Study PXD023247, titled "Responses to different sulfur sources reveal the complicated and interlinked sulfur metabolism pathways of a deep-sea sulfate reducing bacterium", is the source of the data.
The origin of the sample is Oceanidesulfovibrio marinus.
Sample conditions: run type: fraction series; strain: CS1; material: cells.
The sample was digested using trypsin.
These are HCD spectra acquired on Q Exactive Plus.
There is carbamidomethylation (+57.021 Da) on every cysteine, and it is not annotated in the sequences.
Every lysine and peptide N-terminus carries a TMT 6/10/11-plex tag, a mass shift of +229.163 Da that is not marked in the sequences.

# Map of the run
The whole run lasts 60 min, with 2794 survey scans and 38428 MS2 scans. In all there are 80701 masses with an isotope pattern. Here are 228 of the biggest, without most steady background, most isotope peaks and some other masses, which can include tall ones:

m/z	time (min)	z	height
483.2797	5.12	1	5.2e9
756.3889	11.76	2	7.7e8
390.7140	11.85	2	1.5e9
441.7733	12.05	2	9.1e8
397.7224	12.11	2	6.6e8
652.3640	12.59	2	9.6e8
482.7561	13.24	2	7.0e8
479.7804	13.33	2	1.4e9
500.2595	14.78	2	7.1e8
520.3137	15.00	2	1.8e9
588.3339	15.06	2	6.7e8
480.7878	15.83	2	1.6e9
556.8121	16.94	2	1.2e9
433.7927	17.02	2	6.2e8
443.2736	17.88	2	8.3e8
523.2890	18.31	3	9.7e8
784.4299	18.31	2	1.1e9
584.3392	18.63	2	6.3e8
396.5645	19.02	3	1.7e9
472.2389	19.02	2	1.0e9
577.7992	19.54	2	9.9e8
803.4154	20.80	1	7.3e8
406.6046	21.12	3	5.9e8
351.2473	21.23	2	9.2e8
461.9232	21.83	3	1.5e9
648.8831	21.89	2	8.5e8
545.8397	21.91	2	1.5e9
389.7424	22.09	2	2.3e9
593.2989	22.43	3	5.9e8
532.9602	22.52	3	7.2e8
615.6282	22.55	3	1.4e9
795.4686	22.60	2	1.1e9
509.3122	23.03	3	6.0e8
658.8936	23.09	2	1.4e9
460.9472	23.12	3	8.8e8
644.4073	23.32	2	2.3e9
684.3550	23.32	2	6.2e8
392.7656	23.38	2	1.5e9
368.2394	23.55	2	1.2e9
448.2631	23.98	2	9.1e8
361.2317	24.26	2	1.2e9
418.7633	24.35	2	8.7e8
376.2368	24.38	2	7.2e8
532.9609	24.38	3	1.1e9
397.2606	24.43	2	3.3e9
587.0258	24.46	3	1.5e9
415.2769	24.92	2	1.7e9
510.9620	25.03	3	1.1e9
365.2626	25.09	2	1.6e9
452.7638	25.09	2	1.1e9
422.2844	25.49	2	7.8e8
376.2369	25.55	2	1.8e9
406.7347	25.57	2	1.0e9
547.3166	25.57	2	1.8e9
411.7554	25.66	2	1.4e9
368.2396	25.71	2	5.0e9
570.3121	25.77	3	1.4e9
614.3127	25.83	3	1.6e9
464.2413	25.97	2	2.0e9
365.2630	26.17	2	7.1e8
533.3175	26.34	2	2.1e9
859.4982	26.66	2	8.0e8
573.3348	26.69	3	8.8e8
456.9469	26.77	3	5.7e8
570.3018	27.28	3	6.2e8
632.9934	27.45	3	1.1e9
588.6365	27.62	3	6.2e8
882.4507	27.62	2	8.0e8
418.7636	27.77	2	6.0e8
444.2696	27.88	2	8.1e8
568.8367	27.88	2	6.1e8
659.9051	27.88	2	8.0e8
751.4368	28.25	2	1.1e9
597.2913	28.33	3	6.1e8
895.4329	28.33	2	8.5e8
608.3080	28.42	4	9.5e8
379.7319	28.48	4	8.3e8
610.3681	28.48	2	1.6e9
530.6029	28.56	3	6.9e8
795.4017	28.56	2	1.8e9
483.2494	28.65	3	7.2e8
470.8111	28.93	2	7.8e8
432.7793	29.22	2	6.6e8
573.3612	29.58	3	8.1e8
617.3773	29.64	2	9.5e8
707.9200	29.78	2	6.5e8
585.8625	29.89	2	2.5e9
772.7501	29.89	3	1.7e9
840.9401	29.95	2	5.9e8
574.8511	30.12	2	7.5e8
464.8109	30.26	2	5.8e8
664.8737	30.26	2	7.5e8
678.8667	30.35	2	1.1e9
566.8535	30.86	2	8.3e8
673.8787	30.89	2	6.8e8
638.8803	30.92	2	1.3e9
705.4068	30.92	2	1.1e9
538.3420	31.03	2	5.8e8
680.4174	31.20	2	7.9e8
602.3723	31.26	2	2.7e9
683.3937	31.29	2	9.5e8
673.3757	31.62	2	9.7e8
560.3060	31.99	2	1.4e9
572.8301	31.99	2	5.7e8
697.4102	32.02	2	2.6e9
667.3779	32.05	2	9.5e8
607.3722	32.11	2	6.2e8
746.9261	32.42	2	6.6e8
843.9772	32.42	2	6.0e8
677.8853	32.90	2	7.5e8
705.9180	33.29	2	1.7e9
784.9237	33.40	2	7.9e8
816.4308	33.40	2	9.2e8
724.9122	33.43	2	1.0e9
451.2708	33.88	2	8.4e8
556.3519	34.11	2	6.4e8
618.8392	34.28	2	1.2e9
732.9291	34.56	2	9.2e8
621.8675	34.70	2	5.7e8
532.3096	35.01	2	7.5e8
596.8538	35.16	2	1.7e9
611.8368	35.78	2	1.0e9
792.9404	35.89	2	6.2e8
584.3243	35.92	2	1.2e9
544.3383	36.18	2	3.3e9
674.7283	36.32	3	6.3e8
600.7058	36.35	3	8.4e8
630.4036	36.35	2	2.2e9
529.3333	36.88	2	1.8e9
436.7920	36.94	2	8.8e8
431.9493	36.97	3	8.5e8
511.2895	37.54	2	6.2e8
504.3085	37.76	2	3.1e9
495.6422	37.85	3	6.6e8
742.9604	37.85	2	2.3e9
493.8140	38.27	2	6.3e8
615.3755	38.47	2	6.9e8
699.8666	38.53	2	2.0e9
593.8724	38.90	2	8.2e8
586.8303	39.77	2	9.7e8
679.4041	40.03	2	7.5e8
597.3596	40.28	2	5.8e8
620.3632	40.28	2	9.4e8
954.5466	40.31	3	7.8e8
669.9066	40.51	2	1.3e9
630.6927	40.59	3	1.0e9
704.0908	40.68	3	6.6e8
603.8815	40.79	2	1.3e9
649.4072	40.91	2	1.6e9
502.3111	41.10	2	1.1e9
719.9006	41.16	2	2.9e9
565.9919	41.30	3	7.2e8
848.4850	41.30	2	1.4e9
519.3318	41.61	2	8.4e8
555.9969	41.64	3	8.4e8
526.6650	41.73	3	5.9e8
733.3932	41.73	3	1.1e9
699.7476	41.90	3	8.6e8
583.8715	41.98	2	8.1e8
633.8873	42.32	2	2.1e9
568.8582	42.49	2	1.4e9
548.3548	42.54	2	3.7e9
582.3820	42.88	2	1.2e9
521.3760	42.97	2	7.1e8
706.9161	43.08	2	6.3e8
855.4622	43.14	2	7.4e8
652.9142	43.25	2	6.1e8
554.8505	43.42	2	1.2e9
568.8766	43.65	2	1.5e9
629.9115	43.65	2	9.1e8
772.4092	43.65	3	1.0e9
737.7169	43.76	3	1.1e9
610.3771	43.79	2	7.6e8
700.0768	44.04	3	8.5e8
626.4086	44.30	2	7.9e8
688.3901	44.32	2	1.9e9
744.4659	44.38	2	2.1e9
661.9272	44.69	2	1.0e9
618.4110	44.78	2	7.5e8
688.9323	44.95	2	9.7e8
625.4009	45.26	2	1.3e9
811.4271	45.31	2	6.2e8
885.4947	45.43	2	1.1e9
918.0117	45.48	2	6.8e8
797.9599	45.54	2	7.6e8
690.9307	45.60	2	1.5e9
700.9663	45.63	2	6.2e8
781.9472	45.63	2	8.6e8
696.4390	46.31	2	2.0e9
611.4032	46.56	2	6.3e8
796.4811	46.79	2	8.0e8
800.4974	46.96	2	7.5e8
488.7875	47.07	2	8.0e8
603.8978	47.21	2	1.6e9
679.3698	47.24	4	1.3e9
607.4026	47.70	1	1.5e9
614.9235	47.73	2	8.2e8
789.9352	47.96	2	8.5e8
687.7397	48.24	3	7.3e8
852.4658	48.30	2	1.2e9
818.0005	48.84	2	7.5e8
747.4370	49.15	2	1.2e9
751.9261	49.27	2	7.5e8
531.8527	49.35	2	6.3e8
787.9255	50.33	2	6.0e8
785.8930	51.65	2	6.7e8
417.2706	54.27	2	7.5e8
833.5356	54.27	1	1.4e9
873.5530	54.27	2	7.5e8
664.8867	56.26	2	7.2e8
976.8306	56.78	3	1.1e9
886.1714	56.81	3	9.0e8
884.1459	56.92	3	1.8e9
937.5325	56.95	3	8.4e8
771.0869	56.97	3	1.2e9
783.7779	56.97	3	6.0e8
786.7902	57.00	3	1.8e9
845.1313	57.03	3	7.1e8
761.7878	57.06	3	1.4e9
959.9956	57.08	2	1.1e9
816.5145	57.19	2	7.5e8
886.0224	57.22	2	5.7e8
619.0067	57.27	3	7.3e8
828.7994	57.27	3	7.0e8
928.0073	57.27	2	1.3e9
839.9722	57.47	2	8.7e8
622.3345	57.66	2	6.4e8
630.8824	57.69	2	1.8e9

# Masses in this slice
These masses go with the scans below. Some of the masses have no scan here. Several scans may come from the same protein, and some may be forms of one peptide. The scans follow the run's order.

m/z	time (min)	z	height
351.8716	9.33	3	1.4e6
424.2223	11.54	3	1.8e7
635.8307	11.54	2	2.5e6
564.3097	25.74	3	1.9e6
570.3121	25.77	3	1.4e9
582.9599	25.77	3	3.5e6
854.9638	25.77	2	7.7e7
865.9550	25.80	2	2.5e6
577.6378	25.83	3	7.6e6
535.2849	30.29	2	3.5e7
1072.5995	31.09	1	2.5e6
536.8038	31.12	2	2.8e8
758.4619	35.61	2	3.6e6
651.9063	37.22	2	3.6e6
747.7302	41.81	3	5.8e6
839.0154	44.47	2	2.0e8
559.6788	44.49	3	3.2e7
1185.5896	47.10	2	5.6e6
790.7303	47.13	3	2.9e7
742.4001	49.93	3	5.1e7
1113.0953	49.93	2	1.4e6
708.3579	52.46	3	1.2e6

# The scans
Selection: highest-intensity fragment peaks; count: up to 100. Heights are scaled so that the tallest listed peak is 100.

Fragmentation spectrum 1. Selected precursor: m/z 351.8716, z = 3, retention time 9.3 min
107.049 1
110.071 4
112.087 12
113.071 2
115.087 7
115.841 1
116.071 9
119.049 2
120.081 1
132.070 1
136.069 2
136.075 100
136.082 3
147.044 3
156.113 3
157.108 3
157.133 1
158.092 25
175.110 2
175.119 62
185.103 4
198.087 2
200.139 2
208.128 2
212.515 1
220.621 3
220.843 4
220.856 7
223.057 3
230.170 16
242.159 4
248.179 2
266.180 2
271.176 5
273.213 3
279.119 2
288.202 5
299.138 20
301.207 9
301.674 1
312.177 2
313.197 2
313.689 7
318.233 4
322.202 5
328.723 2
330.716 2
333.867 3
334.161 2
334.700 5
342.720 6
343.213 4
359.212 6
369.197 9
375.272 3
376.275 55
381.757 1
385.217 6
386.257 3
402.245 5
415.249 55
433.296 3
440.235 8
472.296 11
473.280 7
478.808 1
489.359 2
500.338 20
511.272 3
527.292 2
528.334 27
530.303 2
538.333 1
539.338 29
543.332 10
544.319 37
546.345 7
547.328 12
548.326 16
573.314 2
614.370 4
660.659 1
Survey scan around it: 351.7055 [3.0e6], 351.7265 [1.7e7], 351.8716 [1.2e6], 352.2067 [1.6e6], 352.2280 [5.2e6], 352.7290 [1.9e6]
Proposed peptides: {"EIAAAGHR": 0.60, "ELAAAGHR": 0.35}
From: Acetate kinase (ackA, A0A6P1ZHA9)
Explained peaks (top candidate): 110.071 is imm H, 112.087 is imm R-NH3, 157.108 is y1-H2O, 158.092 is y1-NH3, 175.119 is y1, 185.103 is y3(2+), 220.621 is y4(2+), 230.170 is intact tag, 312.177 is y2, 359.212 is b1, 369.197 is y3, 440.235 is y4, 472.296 is b2, 511.272 is y5, 543.332 is b3, 614.370 is b4

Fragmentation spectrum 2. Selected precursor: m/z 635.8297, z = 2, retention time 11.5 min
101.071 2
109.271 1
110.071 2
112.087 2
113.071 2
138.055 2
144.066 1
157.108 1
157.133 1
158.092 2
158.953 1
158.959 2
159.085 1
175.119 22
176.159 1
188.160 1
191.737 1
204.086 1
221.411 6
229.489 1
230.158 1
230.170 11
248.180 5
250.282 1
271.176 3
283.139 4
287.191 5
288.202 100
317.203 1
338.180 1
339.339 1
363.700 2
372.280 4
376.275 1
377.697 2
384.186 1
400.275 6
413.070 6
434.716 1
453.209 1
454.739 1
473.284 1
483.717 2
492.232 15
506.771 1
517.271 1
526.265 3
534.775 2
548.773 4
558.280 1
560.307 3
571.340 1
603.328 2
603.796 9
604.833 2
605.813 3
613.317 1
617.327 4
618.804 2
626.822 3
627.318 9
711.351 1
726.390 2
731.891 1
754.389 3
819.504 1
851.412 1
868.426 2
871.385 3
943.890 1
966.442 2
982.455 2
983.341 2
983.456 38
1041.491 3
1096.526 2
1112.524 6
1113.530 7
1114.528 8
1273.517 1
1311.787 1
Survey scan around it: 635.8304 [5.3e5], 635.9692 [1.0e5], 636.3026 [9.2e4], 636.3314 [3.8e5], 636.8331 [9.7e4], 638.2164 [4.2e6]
Proposed peptides: {"GICGHNDLR": 0.99}
From: Acetate kinase (ackA, A0A6P1ZHA9)
Explained peaks: 110.071 is imm H, 112.087 is imm R-NH3, 157.108 is y1-H2O, 158.092 is y1-NH3, 175.119 is y1, 230.170 is intact tag, 271.176 is y2-NH3, 287.191 is b1, 288.202 is y2, 372.280 is a2, 377.697 is b5(2+), 400.275 is b2, 434.716 is b6(2+), 483.717 is b7-NH3(2+), 492.232 is b7(2+), 517.271 is y4, 548.773 is b8(2+), 560.307 is b3, 617.327 is b4, 626.822 is precursor-H2O(2+), 627.318 is precursor-NH3(2+), 711.351 is y6, 726.390 is a5, 754.389 is b5, 868.426 is b6, 871.385 is y7, 983.456 is b7

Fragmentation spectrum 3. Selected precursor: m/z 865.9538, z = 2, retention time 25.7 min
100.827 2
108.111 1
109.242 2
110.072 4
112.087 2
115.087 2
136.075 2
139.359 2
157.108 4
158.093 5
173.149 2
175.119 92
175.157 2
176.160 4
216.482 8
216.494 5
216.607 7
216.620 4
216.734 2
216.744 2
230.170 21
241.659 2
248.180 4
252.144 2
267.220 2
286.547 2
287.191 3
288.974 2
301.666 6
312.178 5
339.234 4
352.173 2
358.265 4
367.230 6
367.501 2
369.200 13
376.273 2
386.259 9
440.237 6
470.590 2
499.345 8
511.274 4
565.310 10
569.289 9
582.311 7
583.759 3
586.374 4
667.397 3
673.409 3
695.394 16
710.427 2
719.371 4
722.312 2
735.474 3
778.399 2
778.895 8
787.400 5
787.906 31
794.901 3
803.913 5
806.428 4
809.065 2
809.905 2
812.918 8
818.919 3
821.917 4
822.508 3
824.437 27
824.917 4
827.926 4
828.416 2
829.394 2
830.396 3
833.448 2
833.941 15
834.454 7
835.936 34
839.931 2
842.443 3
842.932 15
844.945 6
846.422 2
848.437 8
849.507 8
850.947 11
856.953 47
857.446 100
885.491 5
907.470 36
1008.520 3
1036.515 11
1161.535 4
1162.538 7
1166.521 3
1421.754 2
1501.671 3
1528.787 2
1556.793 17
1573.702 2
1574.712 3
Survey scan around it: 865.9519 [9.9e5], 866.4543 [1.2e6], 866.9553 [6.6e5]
Proposed peptides: {"GVISSPDEIAAAGHR, carrying a sodium ion in place of a proton (+21.982 Da) at an undetermined site": 0.90}
From: Acetate kinase (ackA, A0A6P1ZHA9)
Explained peaks: 110.072 is imm H, 112.087 is imm R-NH3, 157.108 is y1-H2O, 158.093 is y1-NH3, 175.119 is y1, 230.170 is intact tag, 287.191 is b1, 312.178 is y2, 352.173 is y3-NH3, 358.265 is a2, 369.200 is y3, 386.259 is b2, 440.237 is y4, 499.345 is b3, 511.274 is y5, 582.311 is y6, 586.374 is b4, 673.409 is b5, 695.394 is y7, 778.895 is b14(2+), 806.428 is y8-H2O, 824.437 is y8, 856.953 is precursor-H2O(2+), 857.446 is precursor-NH3(2+), 907.470 is b7, 1008.520 is a8, 1036.515 is b8, 1528.787 is a14, 1556.793 is b14

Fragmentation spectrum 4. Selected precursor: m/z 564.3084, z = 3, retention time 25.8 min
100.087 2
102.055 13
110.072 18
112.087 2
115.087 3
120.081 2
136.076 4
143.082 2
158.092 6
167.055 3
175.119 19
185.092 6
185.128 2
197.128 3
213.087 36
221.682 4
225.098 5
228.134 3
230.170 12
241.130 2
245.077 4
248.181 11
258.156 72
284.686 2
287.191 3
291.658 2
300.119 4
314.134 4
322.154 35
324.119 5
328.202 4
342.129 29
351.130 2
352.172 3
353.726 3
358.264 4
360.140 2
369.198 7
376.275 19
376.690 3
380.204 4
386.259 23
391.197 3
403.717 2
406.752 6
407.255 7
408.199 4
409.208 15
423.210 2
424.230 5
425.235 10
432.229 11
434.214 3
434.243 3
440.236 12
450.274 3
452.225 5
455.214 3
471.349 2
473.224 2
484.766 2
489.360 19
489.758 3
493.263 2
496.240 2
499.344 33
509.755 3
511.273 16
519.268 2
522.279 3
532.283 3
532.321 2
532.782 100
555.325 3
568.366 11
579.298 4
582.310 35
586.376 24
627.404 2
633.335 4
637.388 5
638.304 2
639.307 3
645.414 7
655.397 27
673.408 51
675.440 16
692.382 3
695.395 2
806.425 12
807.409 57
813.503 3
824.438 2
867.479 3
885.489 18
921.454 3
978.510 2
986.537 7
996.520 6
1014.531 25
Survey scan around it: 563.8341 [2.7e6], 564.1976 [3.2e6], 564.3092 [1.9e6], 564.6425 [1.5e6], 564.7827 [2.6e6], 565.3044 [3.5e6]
Proposed peptides: {"GVISSPDE(-h2o)IAAAGHR": 0.50, "GVISSPD(-h2o)EIAAAGHR": 0.35, "GVISS(-h2o)PDEIAAAGHR": 0.05}
From: Acetate kinase (ackA, A0A6P1ZHA9)
Explained peaks (top candidate): 110.072 is imm H, 112.087 is imm R-NH3, 158.092 is y1-NH3, 175.119 is y1, 230.170 is intact tag, 287.191 is b1, 291.658 is y6(2+), 300.119 is internal SPD, 324.119 is internal PDE(-h2o), 352.172 is y3-NH3, 358.264 is a2, 369.198 is y3, 386.259 is b2, 403.717 is y8(2+), 423.210 is y4-NH3, 440.236 is y4, 452.225 is y9-H2O(2+), 471.349 is a3, 499.344 is b3, 509.755 is y10(2+), 511.273 is y5, 568.366 is b4-H2O, 582.310 is y6, 586.376 is b4, 645.414 is a5, 655.397 is b5-H2O, 673.408 is b5, 695.395 is y7, 806.425 is y8, 867.479 is b7-H2O, 885.489 is b7, 921.454 is y9, 978.510 is b8-H2O, 996.520 is b8

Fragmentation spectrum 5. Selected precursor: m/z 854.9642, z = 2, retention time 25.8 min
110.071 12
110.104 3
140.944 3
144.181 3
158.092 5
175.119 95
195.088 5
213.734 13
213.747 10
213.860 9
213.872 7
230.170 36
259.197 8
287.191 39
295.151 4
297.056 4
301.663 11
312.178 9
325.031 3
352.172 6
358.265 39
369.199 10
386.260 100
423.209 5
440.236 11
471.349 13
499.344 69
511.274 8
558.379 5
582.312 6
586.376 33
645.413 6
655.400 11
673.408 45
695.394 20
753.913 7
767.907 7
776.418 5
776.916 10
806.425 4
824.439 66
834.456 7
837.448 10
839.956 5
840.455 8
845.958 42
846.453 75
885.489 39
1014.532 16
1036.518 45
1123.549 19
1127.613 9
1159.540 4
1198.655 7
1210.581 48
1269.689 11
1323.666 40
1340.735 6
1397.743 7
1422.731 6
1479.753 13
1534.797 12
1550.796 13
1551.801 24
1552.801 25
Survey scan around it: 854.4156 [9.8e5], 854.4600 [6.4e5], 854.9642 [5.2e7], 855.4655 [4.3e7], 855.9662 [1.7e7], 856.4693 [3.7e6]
Against scan 3, this peptide measures about 21.98 Da lighter. Shared peaks include scan 3's y1, y2, y3, y4, y5, y6, y7 and y8. Shifted by that mass, divided by the ion's charge: scan 3's b7 to 885.489, b8 to 1014.532, b14 to 1534.797, b14(2+) to 767.907.
Proposed peptides: {"GVISSPDEIAAAGHR": 0.99}
From: Acetate kinase (ackA, A0A6P1ZHA9)
Explained peaks: 110.071 is imm H, 158.092 is y1-NH3, 175.119 is y1, 195.088 is internal GH, 230.170 is intact tag, 259.197 is a1, 287.191 is b1, 295.151 is y2-NH3, 312.178 is y2, 352.172 is y3-NH3, 358.265 is a2, 369.199 is y3, 386.260 is b2, 423.209 is y4-NH3, 440.236 is y4, 471.349 is a3, 499.344 is b3, 511.274 is y5, 558.379 is a4, 582.312 is y6, 586.376 is b4, 645.413 is a5, 655.400 is b5-H2O, 673.408 is b5, 695.394 is y7, 767.907 is b14(2+), 806.425 is y8-H2O, 824.439 is y8, 845.958 is precursor-H2O(2+), 846.453 is precursor-NH3(2+), 885.489 is b7, 1014.532 is b8, 1036.518 is y10, 1123.549 is y11, 1127.613 is b9, 1198.655 is b10, 1210.581 is y12, 1269.689 is b11, 1323.666 is y13, 1340.735 is b12, 1397.743 is b13, 1422.731 is y14, 1534.797 is b14

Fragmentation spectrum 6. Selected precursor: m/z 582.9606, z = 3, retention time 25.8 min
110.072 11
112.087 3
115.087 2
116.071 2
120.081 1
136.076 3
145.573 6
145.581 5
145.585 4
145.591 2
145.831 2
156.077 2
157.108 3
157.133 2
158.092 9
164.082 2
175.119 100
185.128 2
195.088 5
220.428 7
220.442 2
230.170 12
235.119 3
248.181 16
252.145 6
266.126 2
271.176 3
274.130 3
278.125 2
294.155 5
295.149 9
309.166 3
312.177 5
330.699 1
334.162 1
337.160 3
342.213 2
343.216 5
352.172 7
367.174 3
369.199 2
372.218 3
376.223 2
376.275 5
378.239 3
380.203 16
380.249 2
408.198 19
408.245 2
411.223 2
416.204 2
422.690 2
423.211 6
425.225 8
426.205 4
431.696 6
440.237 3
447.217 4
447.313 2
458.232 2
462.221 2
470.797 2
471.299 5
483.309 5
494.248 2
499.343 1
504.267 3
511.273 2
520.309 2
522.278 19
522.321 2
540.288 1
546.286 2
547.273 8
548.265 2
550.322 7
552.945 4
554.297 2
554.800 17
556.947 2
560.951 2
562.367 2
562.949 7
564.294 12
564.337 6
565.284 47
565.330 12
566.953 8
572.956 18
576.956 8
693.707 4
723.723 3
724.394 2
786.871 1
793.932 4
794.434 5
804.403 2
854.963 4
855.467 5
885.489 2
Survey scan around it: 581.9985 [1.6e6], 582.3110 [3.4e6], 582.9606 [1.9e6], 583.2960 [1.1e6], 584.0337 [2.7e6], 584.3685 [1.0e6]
Compared with scan 5, this peptide measures about 37.95 Da heavier. Recurring here: that scan's b3, b7, y1, y2, y3, y4 and y5.
Proposed peptides: {"GVISSPDEIAAAGHR + a calcium ion in place of two protons (+37.947 Da) (site open)": 0.90}
From: Acetate kinase (ackA, A0A6P1ZHA9)
Explained peaks: 110.072 is imm H, 112.087 is imm R-NH3, 157.108 is y1-H2O, 158.092 is y1-NH3, 175.119 is y1, 230.170 is intact tag, 266.126 is internal AGH, 295.149 is y2-NH3, 312.177 is y2, 337.160 is internal AAGH, 352.172 is y3-NH3, 369.199 is y3, 422.690 is y8-H2O(2+), 423.211 is y4-NH3, 431.696 is y8(2+), 440.237 is y4, 494.248 is y5-NH3, 499.343 is b3, 511.273 is y5, 565.284 is y6-NH3, 576.956 is precursor-H2O(3+), 885.489 is b7

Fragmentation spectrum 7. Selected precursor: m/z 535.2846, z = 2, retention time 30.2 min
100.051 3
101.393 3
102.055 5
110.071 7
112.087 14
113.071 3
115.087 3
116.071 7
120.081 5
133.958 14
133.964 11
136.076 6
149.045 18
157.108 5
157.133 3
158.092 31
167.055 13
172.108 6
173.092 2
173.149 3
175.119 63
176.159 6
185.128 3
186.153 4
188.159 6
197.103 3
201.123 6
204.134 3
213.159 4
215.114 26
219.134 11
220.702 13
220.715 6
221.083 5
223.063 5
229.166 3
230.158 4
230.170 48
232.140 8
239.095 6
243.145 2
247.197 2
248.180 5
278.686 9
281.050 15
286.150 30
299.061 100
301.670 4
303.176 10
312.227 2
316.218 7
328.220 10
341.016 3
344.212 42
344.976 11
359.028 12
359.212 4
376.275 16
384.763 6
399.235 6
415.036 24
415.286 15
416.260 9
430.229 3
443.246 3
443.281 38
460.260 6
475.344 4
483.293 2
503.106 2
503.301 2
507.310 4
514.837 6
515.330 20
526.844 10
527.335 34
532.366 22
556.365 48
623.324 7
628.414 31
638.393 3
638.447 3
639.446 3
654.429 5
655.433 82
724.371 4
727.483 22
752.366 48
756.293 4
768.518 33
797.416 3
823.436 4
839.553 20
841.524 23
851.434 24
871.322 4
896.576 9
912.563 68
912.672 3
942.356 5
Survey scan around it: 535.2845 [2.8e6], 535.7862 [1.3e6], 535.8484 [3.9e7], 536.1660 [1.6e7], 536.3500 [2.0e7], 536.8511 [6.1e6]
Proposed peptides: {"ETYEVLS": 0.30}
From: Acetate kinase (ackA, A0A6P1ZHA9), if the peptide is right
Explained peaks: 102.055 is imm E, 136.076 is imm Y, 201.123 is y2-H2O, 219.134 is y2, 230.170 is intact tag, 359.212 is b1, 460.260 is b2, 623.324 is b3, 724.371 is a4, 752.366 is b4, 823.436 is a5, 851.434 is b5
Likely co-fragmented peptide: NVIVIAGR, charge 2, m/z 535.85; its peaks: 175.119 is y1, 232.140 is y2, 303.176 is y3, 416.260 is y4, 443.281 is b2, 515.330 is y5, 556.365 is b3, 628.414 is y6, 655.433 is b4, 727.483 is y7, 768.518 is b5, 839.553 is b6, 896.576 is b7

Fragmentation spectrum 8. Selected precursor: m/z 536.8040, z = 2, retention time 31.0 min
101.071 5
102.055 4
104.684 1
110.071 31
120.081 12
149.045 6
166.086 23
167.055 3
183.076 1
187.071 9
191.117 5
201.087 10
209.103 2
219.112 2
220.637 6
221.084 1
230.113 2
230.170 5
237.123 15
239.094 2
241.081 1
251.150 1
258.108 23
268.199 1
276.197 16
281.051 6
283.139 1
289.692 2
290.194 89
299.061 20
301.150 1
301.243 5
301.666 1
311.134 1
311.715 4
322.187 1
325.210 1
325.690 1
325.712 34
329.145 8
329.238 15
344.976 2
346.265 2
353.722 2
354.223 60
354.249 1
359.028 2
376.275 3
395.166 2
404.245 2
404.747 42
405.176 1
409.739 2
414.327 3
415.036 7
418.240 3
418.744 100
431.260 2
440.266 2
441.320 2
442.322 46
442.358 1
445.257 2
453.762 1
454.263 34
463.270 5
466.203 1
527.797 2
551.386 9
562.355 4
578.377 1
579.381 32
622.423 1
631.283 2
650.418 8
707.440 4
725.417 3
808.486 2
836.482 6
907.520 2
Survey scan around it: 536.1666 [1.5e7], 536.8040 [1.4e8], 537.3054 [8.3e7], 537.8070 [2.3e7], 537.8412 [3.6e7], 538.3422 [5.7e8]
Proposed peptides: {"VLHAGEAF": 0.99}
From: Acetate kinase (ackA, A0A6P1ZHA9)
Explained peaks: 102.055 is imm E, 110.071 is imm H, 120.081 is imm F, 166.086 is y1, 183.076 is internal EA-H2O, 187.071 is internal GE, 201.087 is internal EA, 209.103 is internal HA, 219.112 is y2-H2O, 230.170 is intact tag, 237.123 is y2, 251.150 is internal LH, 258.108 is internal AGE, 301.243 is a1, 322.187 is internal LHA, 325.712 is b4(2+), 329.145 is internal AGEA, 329.238 is b1, 354.223 is b5(2+), 395.166 is internal HAGE, 405.176 is y4-H2O, 409.739 is b6-H2O(2+), 414.327 is a2, 418.744 is b6(2+), 442.322 is b2, 445.257 is b7-H2O(2+), 454.263 is b7(2+), 527.797 is precursor-H2O(2+), 551.386 is a3, 579.381 is b3, 622.423 is a4, 631.283 is y6, 650.418 is b4, 707.440 is b5, 808.486 is a6, 836.482 is b6, 907.520 is b7

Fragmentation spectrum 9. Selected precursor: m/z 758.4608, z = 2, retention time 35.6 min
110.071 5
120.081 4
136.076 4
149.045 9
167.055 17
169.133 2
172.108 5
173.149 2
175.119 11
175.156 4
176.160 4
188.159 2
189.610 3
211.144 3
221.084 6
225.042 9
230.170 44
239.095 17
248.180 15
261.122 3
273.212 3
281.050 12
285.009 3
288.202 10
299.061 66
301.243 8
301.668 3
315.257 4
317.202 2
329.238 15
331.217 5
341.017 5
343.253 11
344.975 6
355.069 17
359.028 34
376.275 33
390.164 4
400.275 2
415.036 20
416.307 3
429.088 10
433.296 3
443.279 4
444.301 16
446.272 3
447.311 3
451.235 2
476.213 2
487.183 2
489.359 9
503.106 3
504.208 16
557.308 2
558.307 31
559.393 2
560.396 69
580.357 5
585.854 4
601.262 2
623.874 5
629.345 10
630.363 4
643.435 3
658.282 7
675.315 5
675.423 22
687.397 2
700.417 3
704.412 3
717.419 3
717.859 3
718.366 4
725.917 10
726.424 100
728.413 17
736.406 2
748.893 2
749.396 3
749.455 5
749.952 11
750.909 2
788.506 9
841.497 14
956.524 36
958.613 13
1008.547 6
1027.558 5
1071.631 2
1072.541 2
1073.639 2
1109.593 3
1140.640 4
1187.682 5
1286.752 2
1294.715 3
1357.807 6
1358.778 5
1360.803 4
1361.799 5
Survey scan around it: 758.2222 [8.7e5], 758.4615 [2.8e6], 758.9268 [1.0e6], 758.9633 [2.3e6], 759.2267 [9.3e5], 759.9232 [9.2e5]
Proposed peptides: {"VNDAVIDAIK": 0.99}
From: Acetate kinase (ackA, A0A6P1ZHA9)
Explained peaks: 230.170 is intact tag, 301.243 is a1, 329.238 is b1, 376.275 is y1, 443.279 is b2, 489.359 is y2, 558.307 is b3, 560.396 is y3, 629.345 is b4, 675.423 is y4, 700.417 is a5, 728.413 is b5, 749.455 is precursor-H2O(2+), 749.952 is precursor-NH3(2+), 788.506 is y5, 841.497 is b6, 956.524 is b7, 958.613 is y7, 1027.558 is b8, 1073.639 is y8, 1140.640 is b9, 1187.682 is y9

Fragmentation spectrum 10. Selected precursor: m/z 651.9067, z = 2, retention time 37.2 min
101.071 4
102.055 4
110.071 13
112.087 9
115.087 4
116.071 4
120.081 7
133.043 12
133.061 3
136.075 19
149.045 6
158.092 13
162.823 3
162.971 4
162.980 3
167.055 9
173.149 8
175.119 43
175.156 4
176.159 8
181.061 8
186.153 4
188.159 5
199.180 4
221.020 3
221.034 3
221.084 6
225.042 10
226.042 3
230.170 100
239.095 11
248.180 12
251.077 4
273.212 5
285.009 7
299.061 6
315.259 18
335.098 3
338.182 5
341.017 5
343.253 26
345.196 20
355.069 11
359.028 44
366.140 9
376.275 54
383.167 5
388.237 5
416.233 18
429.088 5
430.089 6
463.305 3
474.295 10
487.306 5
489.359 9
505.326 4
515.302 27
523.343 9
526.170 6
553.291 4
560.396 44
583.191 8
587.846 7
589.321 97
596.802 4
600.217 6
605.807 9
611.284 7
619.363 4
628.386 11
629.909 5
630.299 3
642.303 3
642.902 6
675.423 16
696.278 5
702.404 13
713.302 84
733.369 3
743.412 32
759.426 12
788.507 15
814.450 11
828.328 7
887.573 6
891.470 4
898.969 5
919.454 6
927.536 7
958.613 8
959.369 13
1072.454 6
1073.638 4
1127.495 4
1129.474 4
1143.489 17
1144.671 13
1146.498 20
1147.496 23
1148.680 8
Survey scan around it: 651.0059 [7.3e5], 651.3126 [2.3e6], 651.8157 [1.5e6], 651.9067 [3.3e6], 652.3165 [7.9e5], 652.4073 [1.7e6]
Against scan 9, the neutral mass is about 213.11 Da lighter. Shared peaks include scan 9's y1, y2, y3, y4, y5 and y7. Moved by the same mass: that scan's b3 to 345.196 (b1 here), b4 to 416.233 (b2 here), b5 to 515.302 (b3 here), b6 to 628.386 (b4 here), b7 to 743.412 (b5 here).
Proposed peptides: {"DAVIDAIK": 0.99}
From: Acetate kinase (ackA, A0A6P1ZHA9)
Explained peaks: 230.170 is intact tag, 345.196 is b1, 376.275 is y1, 388.237 is a2, 416.233 is b2, 487.306 is a3, 489.359 is y2, 515.302 is b3, 560.396 is y3, 628.386 is b4, 642.902 is precursor-H2O(2+), 675.423 is y4, 743.412 is b5, 788.507 is y5, 814.450 is b6, 887.573 is y6, 927.536 is b7, 958.613 is y7

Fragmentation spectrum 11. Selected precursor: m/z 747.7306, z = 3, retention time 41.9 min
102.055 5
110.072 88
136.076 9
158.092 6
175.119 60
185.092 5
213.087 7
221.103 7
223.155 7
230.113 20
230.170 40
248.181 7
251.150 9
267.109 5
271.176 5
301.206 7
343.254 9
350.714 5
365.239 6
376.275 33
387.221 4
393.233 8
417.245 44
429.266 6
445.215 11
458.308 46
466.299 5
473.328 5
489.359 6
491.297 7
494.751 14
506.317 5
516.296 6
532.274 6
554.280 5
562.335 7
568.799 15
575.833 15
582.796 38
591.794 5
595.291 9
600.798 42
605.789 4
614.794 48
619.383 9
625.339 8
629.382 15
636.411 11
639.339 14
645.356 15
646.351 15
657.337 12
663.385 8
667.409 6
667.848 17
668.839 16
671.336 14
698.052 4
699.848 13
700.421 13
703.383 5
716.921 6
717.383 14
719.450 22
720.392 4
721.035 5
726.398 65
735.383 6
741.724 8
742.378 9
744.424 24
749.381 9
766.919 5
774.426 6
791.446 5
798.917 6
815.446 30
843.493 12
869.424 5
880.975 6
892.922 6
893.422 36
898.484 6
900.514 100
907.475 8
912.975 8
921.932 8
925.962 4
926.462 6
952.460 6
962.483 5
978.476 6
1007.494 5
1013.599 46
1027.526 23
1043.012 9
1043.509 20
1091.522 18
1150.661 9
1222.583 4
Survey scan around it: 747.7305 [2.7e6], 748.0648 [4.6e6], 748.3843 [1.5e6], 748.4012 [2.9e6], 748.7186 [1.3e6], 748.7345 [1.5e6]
Proposed peptides: {"AQSLADM(ox)EHLGVVIDLER": 0.99}
From: Acetate kinase (ackA, A0A6P1ZHA9)
Explained peaks: 102.055 is imm E, 110.072 is imm H, 158.092 is y1-NH3, 175.119 is y1, 223.155 is internal HL-CO, 230.170 is intact tag, 251.150 is internal HL, 267.109 is internal EH, 301.206 is b1, 417.245 is y3, 429.266 is b2, 516.296 is b3, 532.274 is y4, 575.833 is y10(2+), 605.789 is b9-H2O(2+), 614.794 is b9(2+), 629.382 is b4, 645.356 is y5, 671.336 is b10(2+), 699.848 is b11(2+), 700.421 is b5, 726.398 is precursor-CH4SO(3+), 741.724 is precursor-H2O(3+), 744.424 is y6, 749.381 is b12(2+), 798.917 is b13(2+), 815.446 is b6, 843.493 is y7, 898.484 is b7-CH4SO, 900.514 is y8, 912.975 is b15(2+), 962.483 is b7, 1013.599 is y9, 1027.526 is b8-CH4SO, 1091.522 is b8, 1150.661 is y10

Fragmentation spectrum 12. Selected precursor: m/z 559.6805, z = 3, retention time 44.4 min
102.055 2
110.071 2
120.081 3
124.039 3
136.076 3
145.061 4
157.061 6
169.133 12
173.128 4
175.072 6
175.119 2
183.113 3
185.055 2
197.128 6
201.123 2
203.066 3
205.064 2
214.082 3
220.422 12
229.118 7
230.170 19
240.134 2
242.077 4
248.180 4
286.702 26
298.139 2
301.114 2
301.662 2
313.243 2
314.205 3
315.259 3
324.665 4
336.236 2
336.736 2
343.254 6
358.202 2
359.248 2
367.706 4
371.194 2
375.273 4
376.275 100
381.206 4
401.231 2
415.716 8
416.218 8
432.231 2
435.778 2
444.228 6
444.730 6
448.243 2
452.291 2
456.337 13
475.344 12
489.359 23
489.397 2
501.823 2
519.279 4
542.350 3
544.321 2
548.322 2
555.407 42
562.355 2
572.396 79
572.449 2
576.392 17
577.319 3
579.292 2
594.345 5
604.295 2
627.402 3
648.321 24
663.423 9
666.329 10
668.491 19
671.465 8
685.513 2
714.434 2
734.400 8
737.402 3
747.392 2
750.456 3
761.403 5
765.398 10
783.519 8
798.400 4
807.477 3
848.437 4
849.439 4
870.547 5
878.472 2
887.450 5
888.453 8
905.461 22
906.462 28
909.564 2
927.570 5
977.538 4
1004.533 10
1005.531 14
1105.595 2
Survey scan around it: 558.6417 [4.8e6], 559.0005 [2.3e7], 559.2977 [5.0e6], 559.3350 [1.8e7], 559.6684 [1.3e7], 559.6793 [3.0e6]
Proposed peptides: {"ILVIN(deam)SGSSSIK": 0.99}
From: Acetate kinase (ackA, A0A6P1ZHA9)
Explained peaks: 230.170 is intact tag, 315.259 is a1, 343.254 is b1, 359.248 is y1-NH3, 376.275 is y1, 456.337 is b2, 489.359 is y2, 555.407 is b3, 576.392 is y3, 663.423 is y4, 668.491 is b4, 750.456 is y5, 783.519 is b5, 807.477 is y6, 870.547 is b6, 909.564 is b7-H2O, 927.570 is b7, 1105.595 is y9-NH3

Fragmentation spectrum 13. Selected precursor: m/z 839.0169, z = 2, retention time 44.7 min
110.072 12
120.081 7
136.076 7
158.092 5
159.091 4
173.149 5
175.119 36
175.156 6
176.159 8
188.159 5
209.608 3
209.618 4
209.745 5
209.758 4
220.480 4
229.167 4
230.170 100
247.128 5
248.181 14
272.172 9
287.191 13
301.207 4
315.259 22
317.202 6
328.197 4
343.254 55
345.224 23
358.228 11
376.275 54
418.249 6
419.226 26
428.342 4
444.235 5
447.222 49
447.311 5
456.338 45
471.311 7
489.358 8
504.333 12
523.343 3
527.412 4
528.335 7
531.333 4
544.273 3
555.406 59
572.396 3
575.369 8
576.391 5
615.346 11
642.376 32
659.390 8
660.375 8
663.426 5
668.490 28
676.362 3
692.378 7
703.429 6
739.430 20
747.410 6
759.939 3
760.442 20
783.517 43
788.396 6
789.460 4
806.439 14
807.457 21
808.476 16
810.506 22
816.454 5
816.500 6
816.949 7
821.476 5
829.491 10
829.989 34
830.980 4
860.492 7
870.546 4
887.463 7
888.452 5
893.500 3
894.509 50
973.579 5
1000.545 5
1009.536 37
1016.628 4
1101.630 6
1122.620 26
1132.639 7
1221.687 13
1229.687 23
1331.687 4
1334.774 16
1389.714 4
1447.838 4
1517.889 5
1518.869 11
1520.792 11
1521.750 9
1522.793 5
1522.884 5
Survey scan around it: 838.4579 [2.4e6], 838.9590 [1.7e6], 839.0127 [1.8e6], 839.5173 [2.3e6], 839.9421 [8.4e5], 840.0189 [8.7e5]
Same neutral mass as scan 12, at another charge and at about the same time. Recurring here: that scan's b3, b4, b5, b6, y1, y2, y3 and y4.
Proposed peptides: {"ILVIN(deam)SGSSSIK": 0.99}
From: Acetate kinase (ackA, A0A6P1ZHA9)
Explained peaks: 230.170 is intact tag, 315.259 is a1, 343.254 is b1, 376.275 is y1, 428.342 is a2, 456.338 is b2, 489.358 is y2, 527.412 is a3, 555.406 is b3, 576.391 is y3, 663.426 is y4, 668.490 is b4, 783.517 is b5, 789.460 is y6-H2O, 870.546 is b6, 894.509 is y7, 1009.536 is y8, 1101.630 is b9, 1122.620 is y9, 1221.687 is y10, 1334.774 is y11

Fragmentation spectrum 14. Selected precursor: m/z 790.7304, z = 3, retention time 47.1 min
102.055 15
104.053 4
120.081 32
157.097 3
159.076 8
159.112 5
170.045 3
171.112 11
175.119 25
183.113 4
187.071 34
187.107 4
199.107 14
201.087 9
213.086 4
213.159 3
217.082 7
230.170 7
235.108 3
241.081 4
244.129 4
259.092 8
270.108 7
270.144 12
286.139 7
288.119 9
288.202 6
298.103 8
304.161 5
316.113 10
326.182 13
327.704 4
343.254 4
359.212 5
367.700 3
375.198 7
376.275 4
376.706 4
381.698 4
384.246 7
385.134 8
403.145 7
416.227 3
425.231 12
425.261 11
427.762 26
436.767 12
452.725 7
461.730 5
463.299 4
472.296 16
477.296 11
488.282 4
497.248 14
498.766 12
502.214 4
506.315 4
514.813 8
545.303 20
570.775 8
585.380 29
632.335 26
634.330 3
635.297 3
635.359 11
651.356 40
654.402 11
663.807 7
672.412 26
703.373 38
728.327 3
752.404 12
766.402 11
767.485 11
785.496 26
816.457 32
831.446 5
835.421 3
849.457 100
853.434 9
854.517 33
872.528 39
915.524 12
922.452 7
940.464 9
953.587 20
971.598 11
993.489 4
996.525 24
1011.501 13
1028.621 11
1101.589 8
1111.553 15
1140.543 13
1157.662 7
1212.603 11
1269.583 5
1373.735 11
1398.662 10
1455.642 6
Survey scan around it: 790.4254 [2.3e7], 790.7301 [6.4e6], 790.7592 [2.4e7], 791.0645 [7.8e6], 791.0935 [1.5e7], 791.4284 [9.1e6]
Proposed peptides: {"LYEMSSAEEGEVLASGLAER": 0.99}
From: Acetate kinase (ackA, A0A6P1ZHA9)
Explained peaks: 102.055 is imm E, 104.053 is imm M, 175.119 is y1, 230.170 is intact tag, 270.108 is internal SAE-H2O, 286.139 is internal GEV, 288.119 is internal SAE, 298.103 is internal EEG-H2O, 304.161 is y2, 316.113 is internal EEG, 343.254 is b1, 375.198 is y3, 488.282 is y4, 506.315 is b2, 545.303 is y5, 632.335 is y6, 635.359 is b3, 703.373 is y7, 766.402 is b4, 816.457 is y8, 835.421 is b5-H2O, 853.434 is b5, 915.524 is y9, 922.452 is b6-H2O, 940.464 is b6, 993.489 is b7-H2O, 1011.501 is b7, 1101.589 is y11, 1140.543 is b8, 1269.583 is b9, 1455.642 is b11
Likely co-fragmented peptide: EIISLSVGETDFPTPEHIR, charge 3, m/z 790.43; its peaks: 288.202 is y2, 425.261 is y3, 472.296 is b2, 585.380 is b3, 651.356 is y5, 672.412 is b4, 752.404 is y6, 785.496 is b5, 849.457 is y7, 872.528 is b6, 971.598 is b7, 996.525 is y8, 1028.621 is b8, 1111.553 is y9, 1157.662 is b9, 1212.603 is y10, 1373.735 is b11, 1398.662 is y12

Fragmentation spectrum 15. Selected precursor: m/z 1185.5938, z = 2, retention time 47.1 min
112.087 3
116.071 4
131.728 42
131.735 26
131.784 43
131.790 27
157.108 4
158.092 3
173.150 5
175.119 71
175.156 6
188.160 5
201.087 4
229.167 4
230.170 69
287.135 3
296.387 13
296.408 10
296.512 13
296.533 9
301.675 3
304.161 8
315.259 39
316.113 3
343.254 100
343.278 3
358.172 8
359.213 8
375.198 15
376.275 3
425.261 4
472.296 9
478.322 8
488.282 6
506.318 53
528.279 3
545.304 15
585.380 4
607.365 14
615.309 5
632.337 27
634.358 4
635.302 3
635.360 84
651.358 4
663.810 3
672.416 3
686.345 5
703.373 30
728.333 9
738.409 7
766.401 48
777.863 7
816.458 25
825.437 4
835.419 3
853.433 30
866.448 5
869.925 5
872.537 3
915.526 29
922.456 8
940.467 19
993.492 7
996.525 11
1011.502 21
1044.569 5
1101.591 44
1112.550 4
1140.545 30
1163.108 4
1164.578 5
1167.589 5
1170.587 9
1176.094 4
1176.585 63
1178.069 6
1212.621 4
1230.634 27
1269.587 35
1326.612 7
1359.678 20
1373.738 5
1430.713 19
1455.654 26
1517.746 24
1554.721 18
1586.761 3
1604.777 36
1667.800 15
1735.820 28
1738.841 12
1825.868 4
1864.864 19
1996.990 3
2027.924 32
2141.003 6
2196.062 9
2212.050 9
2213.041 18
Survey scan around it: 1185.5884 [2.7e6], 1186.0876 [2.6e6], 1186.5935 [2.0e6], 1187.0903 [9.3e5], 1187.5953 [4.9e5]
The same neutral mass as scan 14, at another charge and at about the same time. Shared peaks include that scan's y3, y4, y5, y6, y7, y8, y9 and y11.
Proposed peptides: {"LYEMSSAEEGEVLASGLAER": 0.99}
From: Acetate kinase (ackA, A0A6P1ZHA9)
Explained peaks: 112.087 is imm R-NH3, 157.108 is y1-H2O, 158.092 is y1-NH3, 175.119 is y1, 201.087 is internal AE, 230.170 is intact tag, 287.135 is y2-NH3, 304.161 is y2, 315.259 is a1, 316.113 is internal EEG, 343.254 is b1, 358.172 is y3-NH3, 375.198 is y3, 478.322 is a2, 488.282 is y4, 506.318 is b2, 528.279 is y5-NH3, 545.304 is y5, 607.365 is a3, 615.309 is y6-NH3, 632.337 is y6, 635.360 is b3, 686.345 is y7-NH3, 703.373 is y7, 738.409 is a4, 766.401 is b4, 816.458 is y8, 825.437 is a5, 835.419 is b5-H2O, 853.433 is b5, 915.526 is y9, 922.456 is b6-H2O, 940.467 is b6, 993.492 is b7-H2O, 1011.502 is b7, 1044.569 is y10, 1101.591 is y11, 1112.550 is a8, 1140.545 is b8, 1176.585 is precursor-H2O(2+), 1212.621 is y12-H2O, 1230.634 is y12, 1269.587 is b9, 1326.612 is b10, 1359.678 is y13, 1430.713 is y14, 1455.654 is b11, 1517.746 is y15, 1554.721 is b12, 1586.761 is y16-H2O, 1604.777 is y16, 1667.800 is b13, 1735.820 is y17, 1738.841 is b14, 1825.868 is b15, 1864.864 is y18, 2027.924 is y19, 2196.062 is b19

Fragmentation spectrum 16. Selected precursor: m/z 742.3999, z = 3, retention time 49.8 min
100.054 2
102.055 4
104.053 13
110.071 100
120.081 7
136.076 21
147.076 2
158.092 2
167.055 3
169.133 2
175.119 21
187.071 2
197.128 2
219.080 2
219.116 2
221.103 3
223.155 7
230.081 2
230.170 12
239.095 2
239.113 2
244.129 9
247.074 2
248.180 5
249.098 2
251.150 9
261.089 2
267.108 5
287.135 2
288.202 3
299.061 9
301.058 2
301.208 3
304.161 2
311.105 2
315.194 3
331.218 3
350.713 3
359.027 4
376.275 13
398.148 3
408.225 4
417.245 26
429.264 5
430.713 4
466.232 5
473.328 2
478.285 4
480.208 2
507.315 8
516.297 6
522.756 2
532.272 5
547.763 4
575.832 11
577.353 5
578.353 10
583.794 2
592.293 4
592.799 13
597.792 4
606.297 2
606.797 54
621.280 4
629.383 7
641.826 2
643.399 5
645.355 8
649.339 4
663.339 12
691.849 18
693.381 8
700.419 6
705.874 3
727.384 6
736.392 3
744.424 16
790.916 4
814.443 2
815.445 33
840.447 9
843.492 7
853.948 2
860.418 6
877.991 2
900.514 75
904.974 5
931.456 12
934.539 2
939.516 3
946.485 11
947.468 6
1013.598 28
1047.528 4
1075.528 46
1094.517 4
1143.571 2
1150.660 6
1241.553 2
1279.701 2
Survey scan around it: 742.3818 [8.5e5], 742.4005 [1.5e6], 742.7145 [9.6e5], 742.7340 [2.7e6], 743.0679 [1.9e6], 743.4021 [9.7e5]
Compared with scan 11, the neutral mass is about 15.99 Da lighter. Shared peaks include scan 11's y4, y5, y6, y7, y8, y9, y10 and y10(2+). Moved by the same mass, divided by the ion's charge: that scan's b7 to 946.485, b8 to 1075.528, b9(2+) to 606.797, b10(2+) to 663.339, b11(2+) to 691.849.
Proposed peptides: {"AQSLADMEHLGVVIDLER": 0.99}
From: Acetate kinase (ackA, A0A6P1ZHA9)
Explained peaks: 102.055 is imm E, 104.053 is imm M, 110.071 is imm H, 158.092 is y1-NH3, 175.119 is y1, 187.071 is internal AD, 219.080 is internal DM-CO, 223.155 is internal HL-CO, 230.170 is intact tag, 239.113 is internal EH-CO, 247.074 is internal DM, 249.098 is internal EH-H2O, 251.150 is internal HL, 261.089 is internal ME, 267.108 is internal EH, 287.135 is y2-NH3, 301.208 is b1, 304.161 is y2, 398.148 is internal MEH, 417.245 is y3, 429.264 is b2, 516.297 is b3, 532.272 is y4, 575.832 is y10(2+), 597.792 is b9-H2O(2+), 606.797 is b9(2+), 629.383 is b4, 645.355 is y5, 663.339 is b10(2+), 691.849 is b11(2+), 700.419 is b5, 705.874 is y12(2+), 736.392 is precursor-H2O(3+), 744.424 is y6, 790.916 is b13(2+), 815.445 is b6, 843.492 is y7, 900.514 is y8, 904.974 is b15(2+), 946.485 is b7, 1013.598 is y9, 1047.528 is a8, 1075.528 is b8, 1150.660 is y10, 1279.701 is y11

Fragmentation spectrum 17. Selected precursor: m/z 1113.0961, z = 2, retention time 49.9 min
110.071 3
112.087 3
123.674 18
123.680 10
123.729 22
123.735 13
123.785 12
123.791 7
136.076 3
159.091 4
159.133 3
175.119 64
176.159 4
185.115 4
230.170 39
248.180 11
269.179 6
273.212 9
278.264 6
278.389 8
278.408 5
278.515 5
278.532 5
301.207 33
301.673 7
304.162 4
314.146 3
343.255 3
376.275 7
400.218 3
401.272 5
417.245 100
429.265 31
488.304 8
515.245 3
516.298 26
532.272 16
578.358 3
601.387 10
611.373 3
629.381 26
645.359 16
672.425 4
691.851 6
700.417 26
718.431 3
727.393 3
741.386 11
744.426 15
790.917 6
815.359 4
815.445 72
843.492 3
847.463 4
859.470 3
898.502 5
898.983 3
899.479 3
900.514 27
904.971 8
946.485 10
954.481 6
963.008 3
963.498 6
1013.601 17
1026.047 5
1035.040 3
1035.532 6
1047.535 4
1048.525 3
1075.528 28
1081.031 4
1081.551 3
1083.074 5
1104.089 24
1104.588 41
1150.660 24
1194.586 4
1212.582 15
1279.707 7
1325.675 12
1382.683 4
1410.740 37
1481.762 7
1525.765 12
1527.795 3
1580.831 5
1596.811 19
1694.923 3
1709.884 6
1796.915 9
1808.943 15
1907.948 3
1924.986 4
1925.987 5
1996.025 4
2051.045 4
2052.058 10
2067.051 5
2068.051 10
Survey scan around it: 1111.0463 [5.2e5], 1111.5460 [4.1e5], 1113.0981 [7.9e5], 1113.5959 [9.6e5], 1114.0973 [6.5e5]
Same neutral mass as scan 16, in a different charge state and at about the same time. The peaks in common include scan 16's y4, y5, y6, y7, y8, y9, y10 and y11.
Proposed peptides: {"AQSLADMEHLGVVIDLER": 0.99}
From: Acetate kinase (ackA, A0A6P1ZHA9)
Explained peaks: 110.071 is imm H, 112.087 is imm R-NH3, 175.119 is y1, 230.170 is intact tag, 273.212 is a1, 301.207 is b1, 304.162 is y2, 400.218 is y3-NH3, 401.272 is a2, 417.245 is y3, 429.265 is b2, 488.304 is a3, 515.245 is y4-NH3, 516.298 is b3, 532.272 is y4, 601.387 is a4, 611.373 is b4-H2O, 629.381 is b4, 645.359 is y5, 672.425 is a5, 691.851 is b11(2+), 700.417 is b5, 727.393 is y6-NH3, 741.386 is b12(2+), 744.426 is y6, 790.917 is b13(2+), 815.445 is b6, 843.492 is y7, 847.463 is b14(2+), 900.514 is y8, 904.971 is b15(2+), 946.485 is b7, 954.481 is y17-NH3(2+), 1013.601 is y9, 1026.047 is b17(2+), 1047.535 is a8, 1075.528 is b8, 1104.089 is precursor-H2O(2+), 1104.588 is precursor-NH3(2+), 1150.660 is y10, 1194.586 is b9-H2O, 1212.582 is b9, 1279.707 is y11, 1325.675 is b10, 1382.683 is b11, 1410.740 is y12, 1481.762 is b12, 1525.765 is y13, 1580.831 is b13, 1596.811 is y14, 1709.884 is y15, 1796.915 is y16, 1808.943 is b15, 1907.948 is y17-NH3, 1924.986 is y17, 1925.987 is y17 iso1, 2051.045 is b17

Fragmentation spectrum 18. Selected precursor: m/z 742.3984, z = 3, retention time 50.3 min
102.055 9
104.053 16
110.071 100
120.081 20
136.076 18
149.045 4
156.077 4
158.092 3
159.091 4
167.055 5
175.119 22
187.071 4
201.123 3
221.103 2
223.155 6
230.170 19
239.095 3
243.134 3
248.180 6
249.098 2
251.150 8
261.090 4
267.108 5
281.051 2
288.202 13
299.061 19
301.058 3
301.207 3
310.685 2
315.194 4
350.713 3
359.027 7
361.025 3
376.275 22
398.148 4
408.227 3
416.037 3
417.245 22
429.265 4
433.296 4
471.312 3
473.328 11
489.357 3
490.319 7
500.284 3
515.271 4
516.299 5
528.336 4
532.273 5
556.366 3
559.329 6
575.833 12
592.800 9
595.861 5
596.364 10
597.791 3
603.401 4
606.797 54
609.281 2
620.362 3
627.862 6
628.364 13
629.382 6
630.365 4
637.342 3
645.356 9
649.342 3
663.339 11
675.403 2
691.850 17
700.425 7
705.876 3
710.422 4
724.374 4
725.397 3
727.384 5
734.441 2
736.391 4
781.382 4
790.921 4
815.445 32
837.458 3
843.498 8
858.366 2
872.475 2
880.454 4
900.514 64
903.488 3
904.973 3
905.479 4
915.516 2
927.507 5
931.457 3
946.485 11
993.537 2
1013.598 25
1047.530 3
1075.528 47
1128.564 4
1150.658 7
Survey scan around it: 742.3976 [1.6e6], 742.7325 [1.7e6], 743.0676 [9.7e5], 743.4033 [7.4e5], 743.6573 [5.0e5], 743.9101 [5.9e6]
Same neutral mass as scan 17, at another charge and at about the same time. The peaks in common include scan 17's y1, y3, y4, y5, y7, y8, y9 and y10.
Proposed peptides: {"AQSLADMEHLGVVIDLER": 0.99}
From: Acetate kinase (ackA, A0A6P1ZHA9)
Explained peaks: 102.055 is imm E, 104.053 is imm M, 110.071 is imm H, 158.092 is y1-NH3, 175.119 is y1, 187.071 is internal AD, 201.123 is internal SL, 223.155 is internal HL-CO, 230.170 is intact tag, 243.134 is internal LE, 249.098 is internal EH-H2O, 251.150 is internal HL, 261.090 is internal ME, 267.108 is internal EH, 301.207 is b1, 398.148 is internal MEH, 417.245 is y3, 429.265 is b2, 516.299 is b3, 532.273 is y4, 575.833 is y10(2+), 597.791 is b9-H2O(2+), 606.797 is b9(2+), 629.382 is b4, 645.356 is y5, 663.339 is b10(2+), 691.850 is b11(2+), 700.425 is b5, 705.876 is y12(2+), 736.391 is precursor-H2O(3+), 790.921 is b13(2+), 815.445 is b6, 843.498 is y7, 900.514 is y8, 904.973 is b15(2+), 905.479 is b15(2+) iso1, 946.485 is b7, 1013.598 is y9, 1047.530 is a8, 1075.528 is b8, 1150.658 is y10

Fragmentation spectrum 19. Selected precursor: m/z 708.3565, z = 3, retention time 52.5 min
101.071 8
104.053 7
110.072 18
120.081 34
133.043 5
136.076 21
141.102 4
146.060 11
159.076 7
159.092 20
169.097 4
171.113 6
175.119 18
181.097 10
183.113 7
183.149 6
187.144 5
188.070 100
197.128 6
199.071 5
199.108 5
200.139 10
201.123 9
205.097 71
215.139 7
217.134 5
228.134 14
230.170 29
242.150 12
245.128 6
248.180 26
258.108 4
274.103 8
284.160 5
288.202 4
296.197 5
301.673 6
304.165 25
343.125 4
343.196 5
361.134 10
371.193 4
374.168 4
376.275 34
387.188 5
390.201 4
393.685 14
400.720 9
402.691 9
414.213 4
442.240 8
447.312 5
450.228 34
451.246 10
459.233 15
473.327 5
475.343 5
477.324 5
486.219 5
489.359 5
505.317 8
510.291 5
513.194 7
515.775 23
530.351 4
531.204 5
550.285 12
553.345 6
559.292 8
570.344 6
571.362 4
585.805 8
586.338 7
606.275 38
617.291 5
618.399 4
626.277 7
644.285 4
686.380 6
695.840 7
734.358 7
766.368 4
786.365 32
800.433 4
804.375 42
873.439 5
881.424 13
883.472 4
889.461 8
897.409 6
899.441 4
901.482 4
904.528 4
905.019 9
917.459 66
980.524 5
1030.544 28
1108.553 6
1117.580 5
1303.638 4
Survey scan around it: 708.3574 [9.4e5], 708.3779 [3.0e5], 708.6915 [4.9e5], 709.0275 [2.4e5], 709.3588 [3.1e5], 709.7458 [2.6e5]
Proposed peptides: {"CSEPTLISADSSTIQVW": 0.99}
From: Acetate kinase (ackA, A0A6P1ZHA9)
Explained peaks: 101.071 is imm Q, 133.043 is imm C(cam), 159.092 is imm W, 205.097 is y1, 230.170 is intact tag, 274.103 is internal SAD, 304.165 is y2, 343.196 is internal TIQ, 361.134 is internal SADS, 387.188 is internal ISAD, 390.201 is b1, 414.213 is y3-H2O, 606.275 is b3, 786.365 is b5-H2O, 804.375 is b5, 889.461 is a6, 899.441 is b6-H2O, 917.459 is b6, 1030.544 is b7, 1117.580 is b8, 1303.638 is b10

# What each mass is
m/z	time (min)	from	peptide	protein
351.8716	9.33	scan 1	EIAAAGHR (I or L uncertain)	ackA
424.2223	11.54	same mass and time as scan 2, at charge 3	GICGHNDLR	ackA
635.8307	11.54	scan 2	GICGHNDLR	ackA
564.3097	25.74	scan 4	GVISSPDE(-h2o)IAAAGHR (site uncertain)	ackA
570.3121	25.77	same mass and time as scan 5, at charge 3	GVISSPDEIAAAGHR	ackA
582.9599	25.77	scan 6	GVISSPDEIAAAGHR + a calcium ion in place of two protons (+37.947 Da) (site open)	ackA
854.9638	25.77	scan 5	GVISSPDEIAAAGHR	ackA
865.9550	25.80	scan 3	GVISSPDEIAAAGHR, carrying a sodium ion in place of a proton (+21.982 Da) at an undetermined site	ackA
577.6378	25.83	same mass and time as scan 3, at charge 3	GVISSPDEIAAAGHR + a sodium ion in place of a proton (+21.982 Da) (site open)	ackA
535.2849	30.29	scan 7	ETYEVLS (only a guess)	ackA, if the peptide is right
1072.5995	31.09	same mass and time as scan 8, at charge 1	VLHAGEAF	ackA
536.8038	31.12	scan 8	VLHAGEAF	ackA
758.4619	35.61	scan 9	VNDAVIDAIK	ackA
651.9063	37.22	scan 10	DAVIDAIK	ackA
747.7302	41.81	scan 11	AQSLADM(ox)EHLGVVIDLER	ackA
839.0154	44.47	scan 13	ILVIN(deam)SGSSSIK	ackA
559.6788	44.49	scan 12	ILVIN(deam)SGSSSIK	ackA
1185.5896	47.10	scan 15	LYEMSSAEEGEVLASGLAER	ackA
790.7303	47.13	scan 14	LYEMSSAEEGEVLASGLAER	ackA
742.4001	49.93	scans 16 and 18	AQSLADMEHLGVVIDLER	ackA
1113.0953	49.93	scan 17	AQSLADMEHLGVVIDLER	ackA
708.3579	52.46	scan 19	CSEPTLISADSSTIQVW	ackA

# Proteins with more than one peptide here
- Scans 1, 2, 3, 4, 5, 6, 8, 9, 10, 11, 12, 13, 14, 15, 16, 17, 18 and 19: 10 peptides of Acetate kinase (ackA, A0A6P1ZHA9). These scans cover residues 3-14, 17-36, 84-106, 112-121, 283-291, 347-364 and 369-385 of its 404 residues. Scan 7 may belong here too.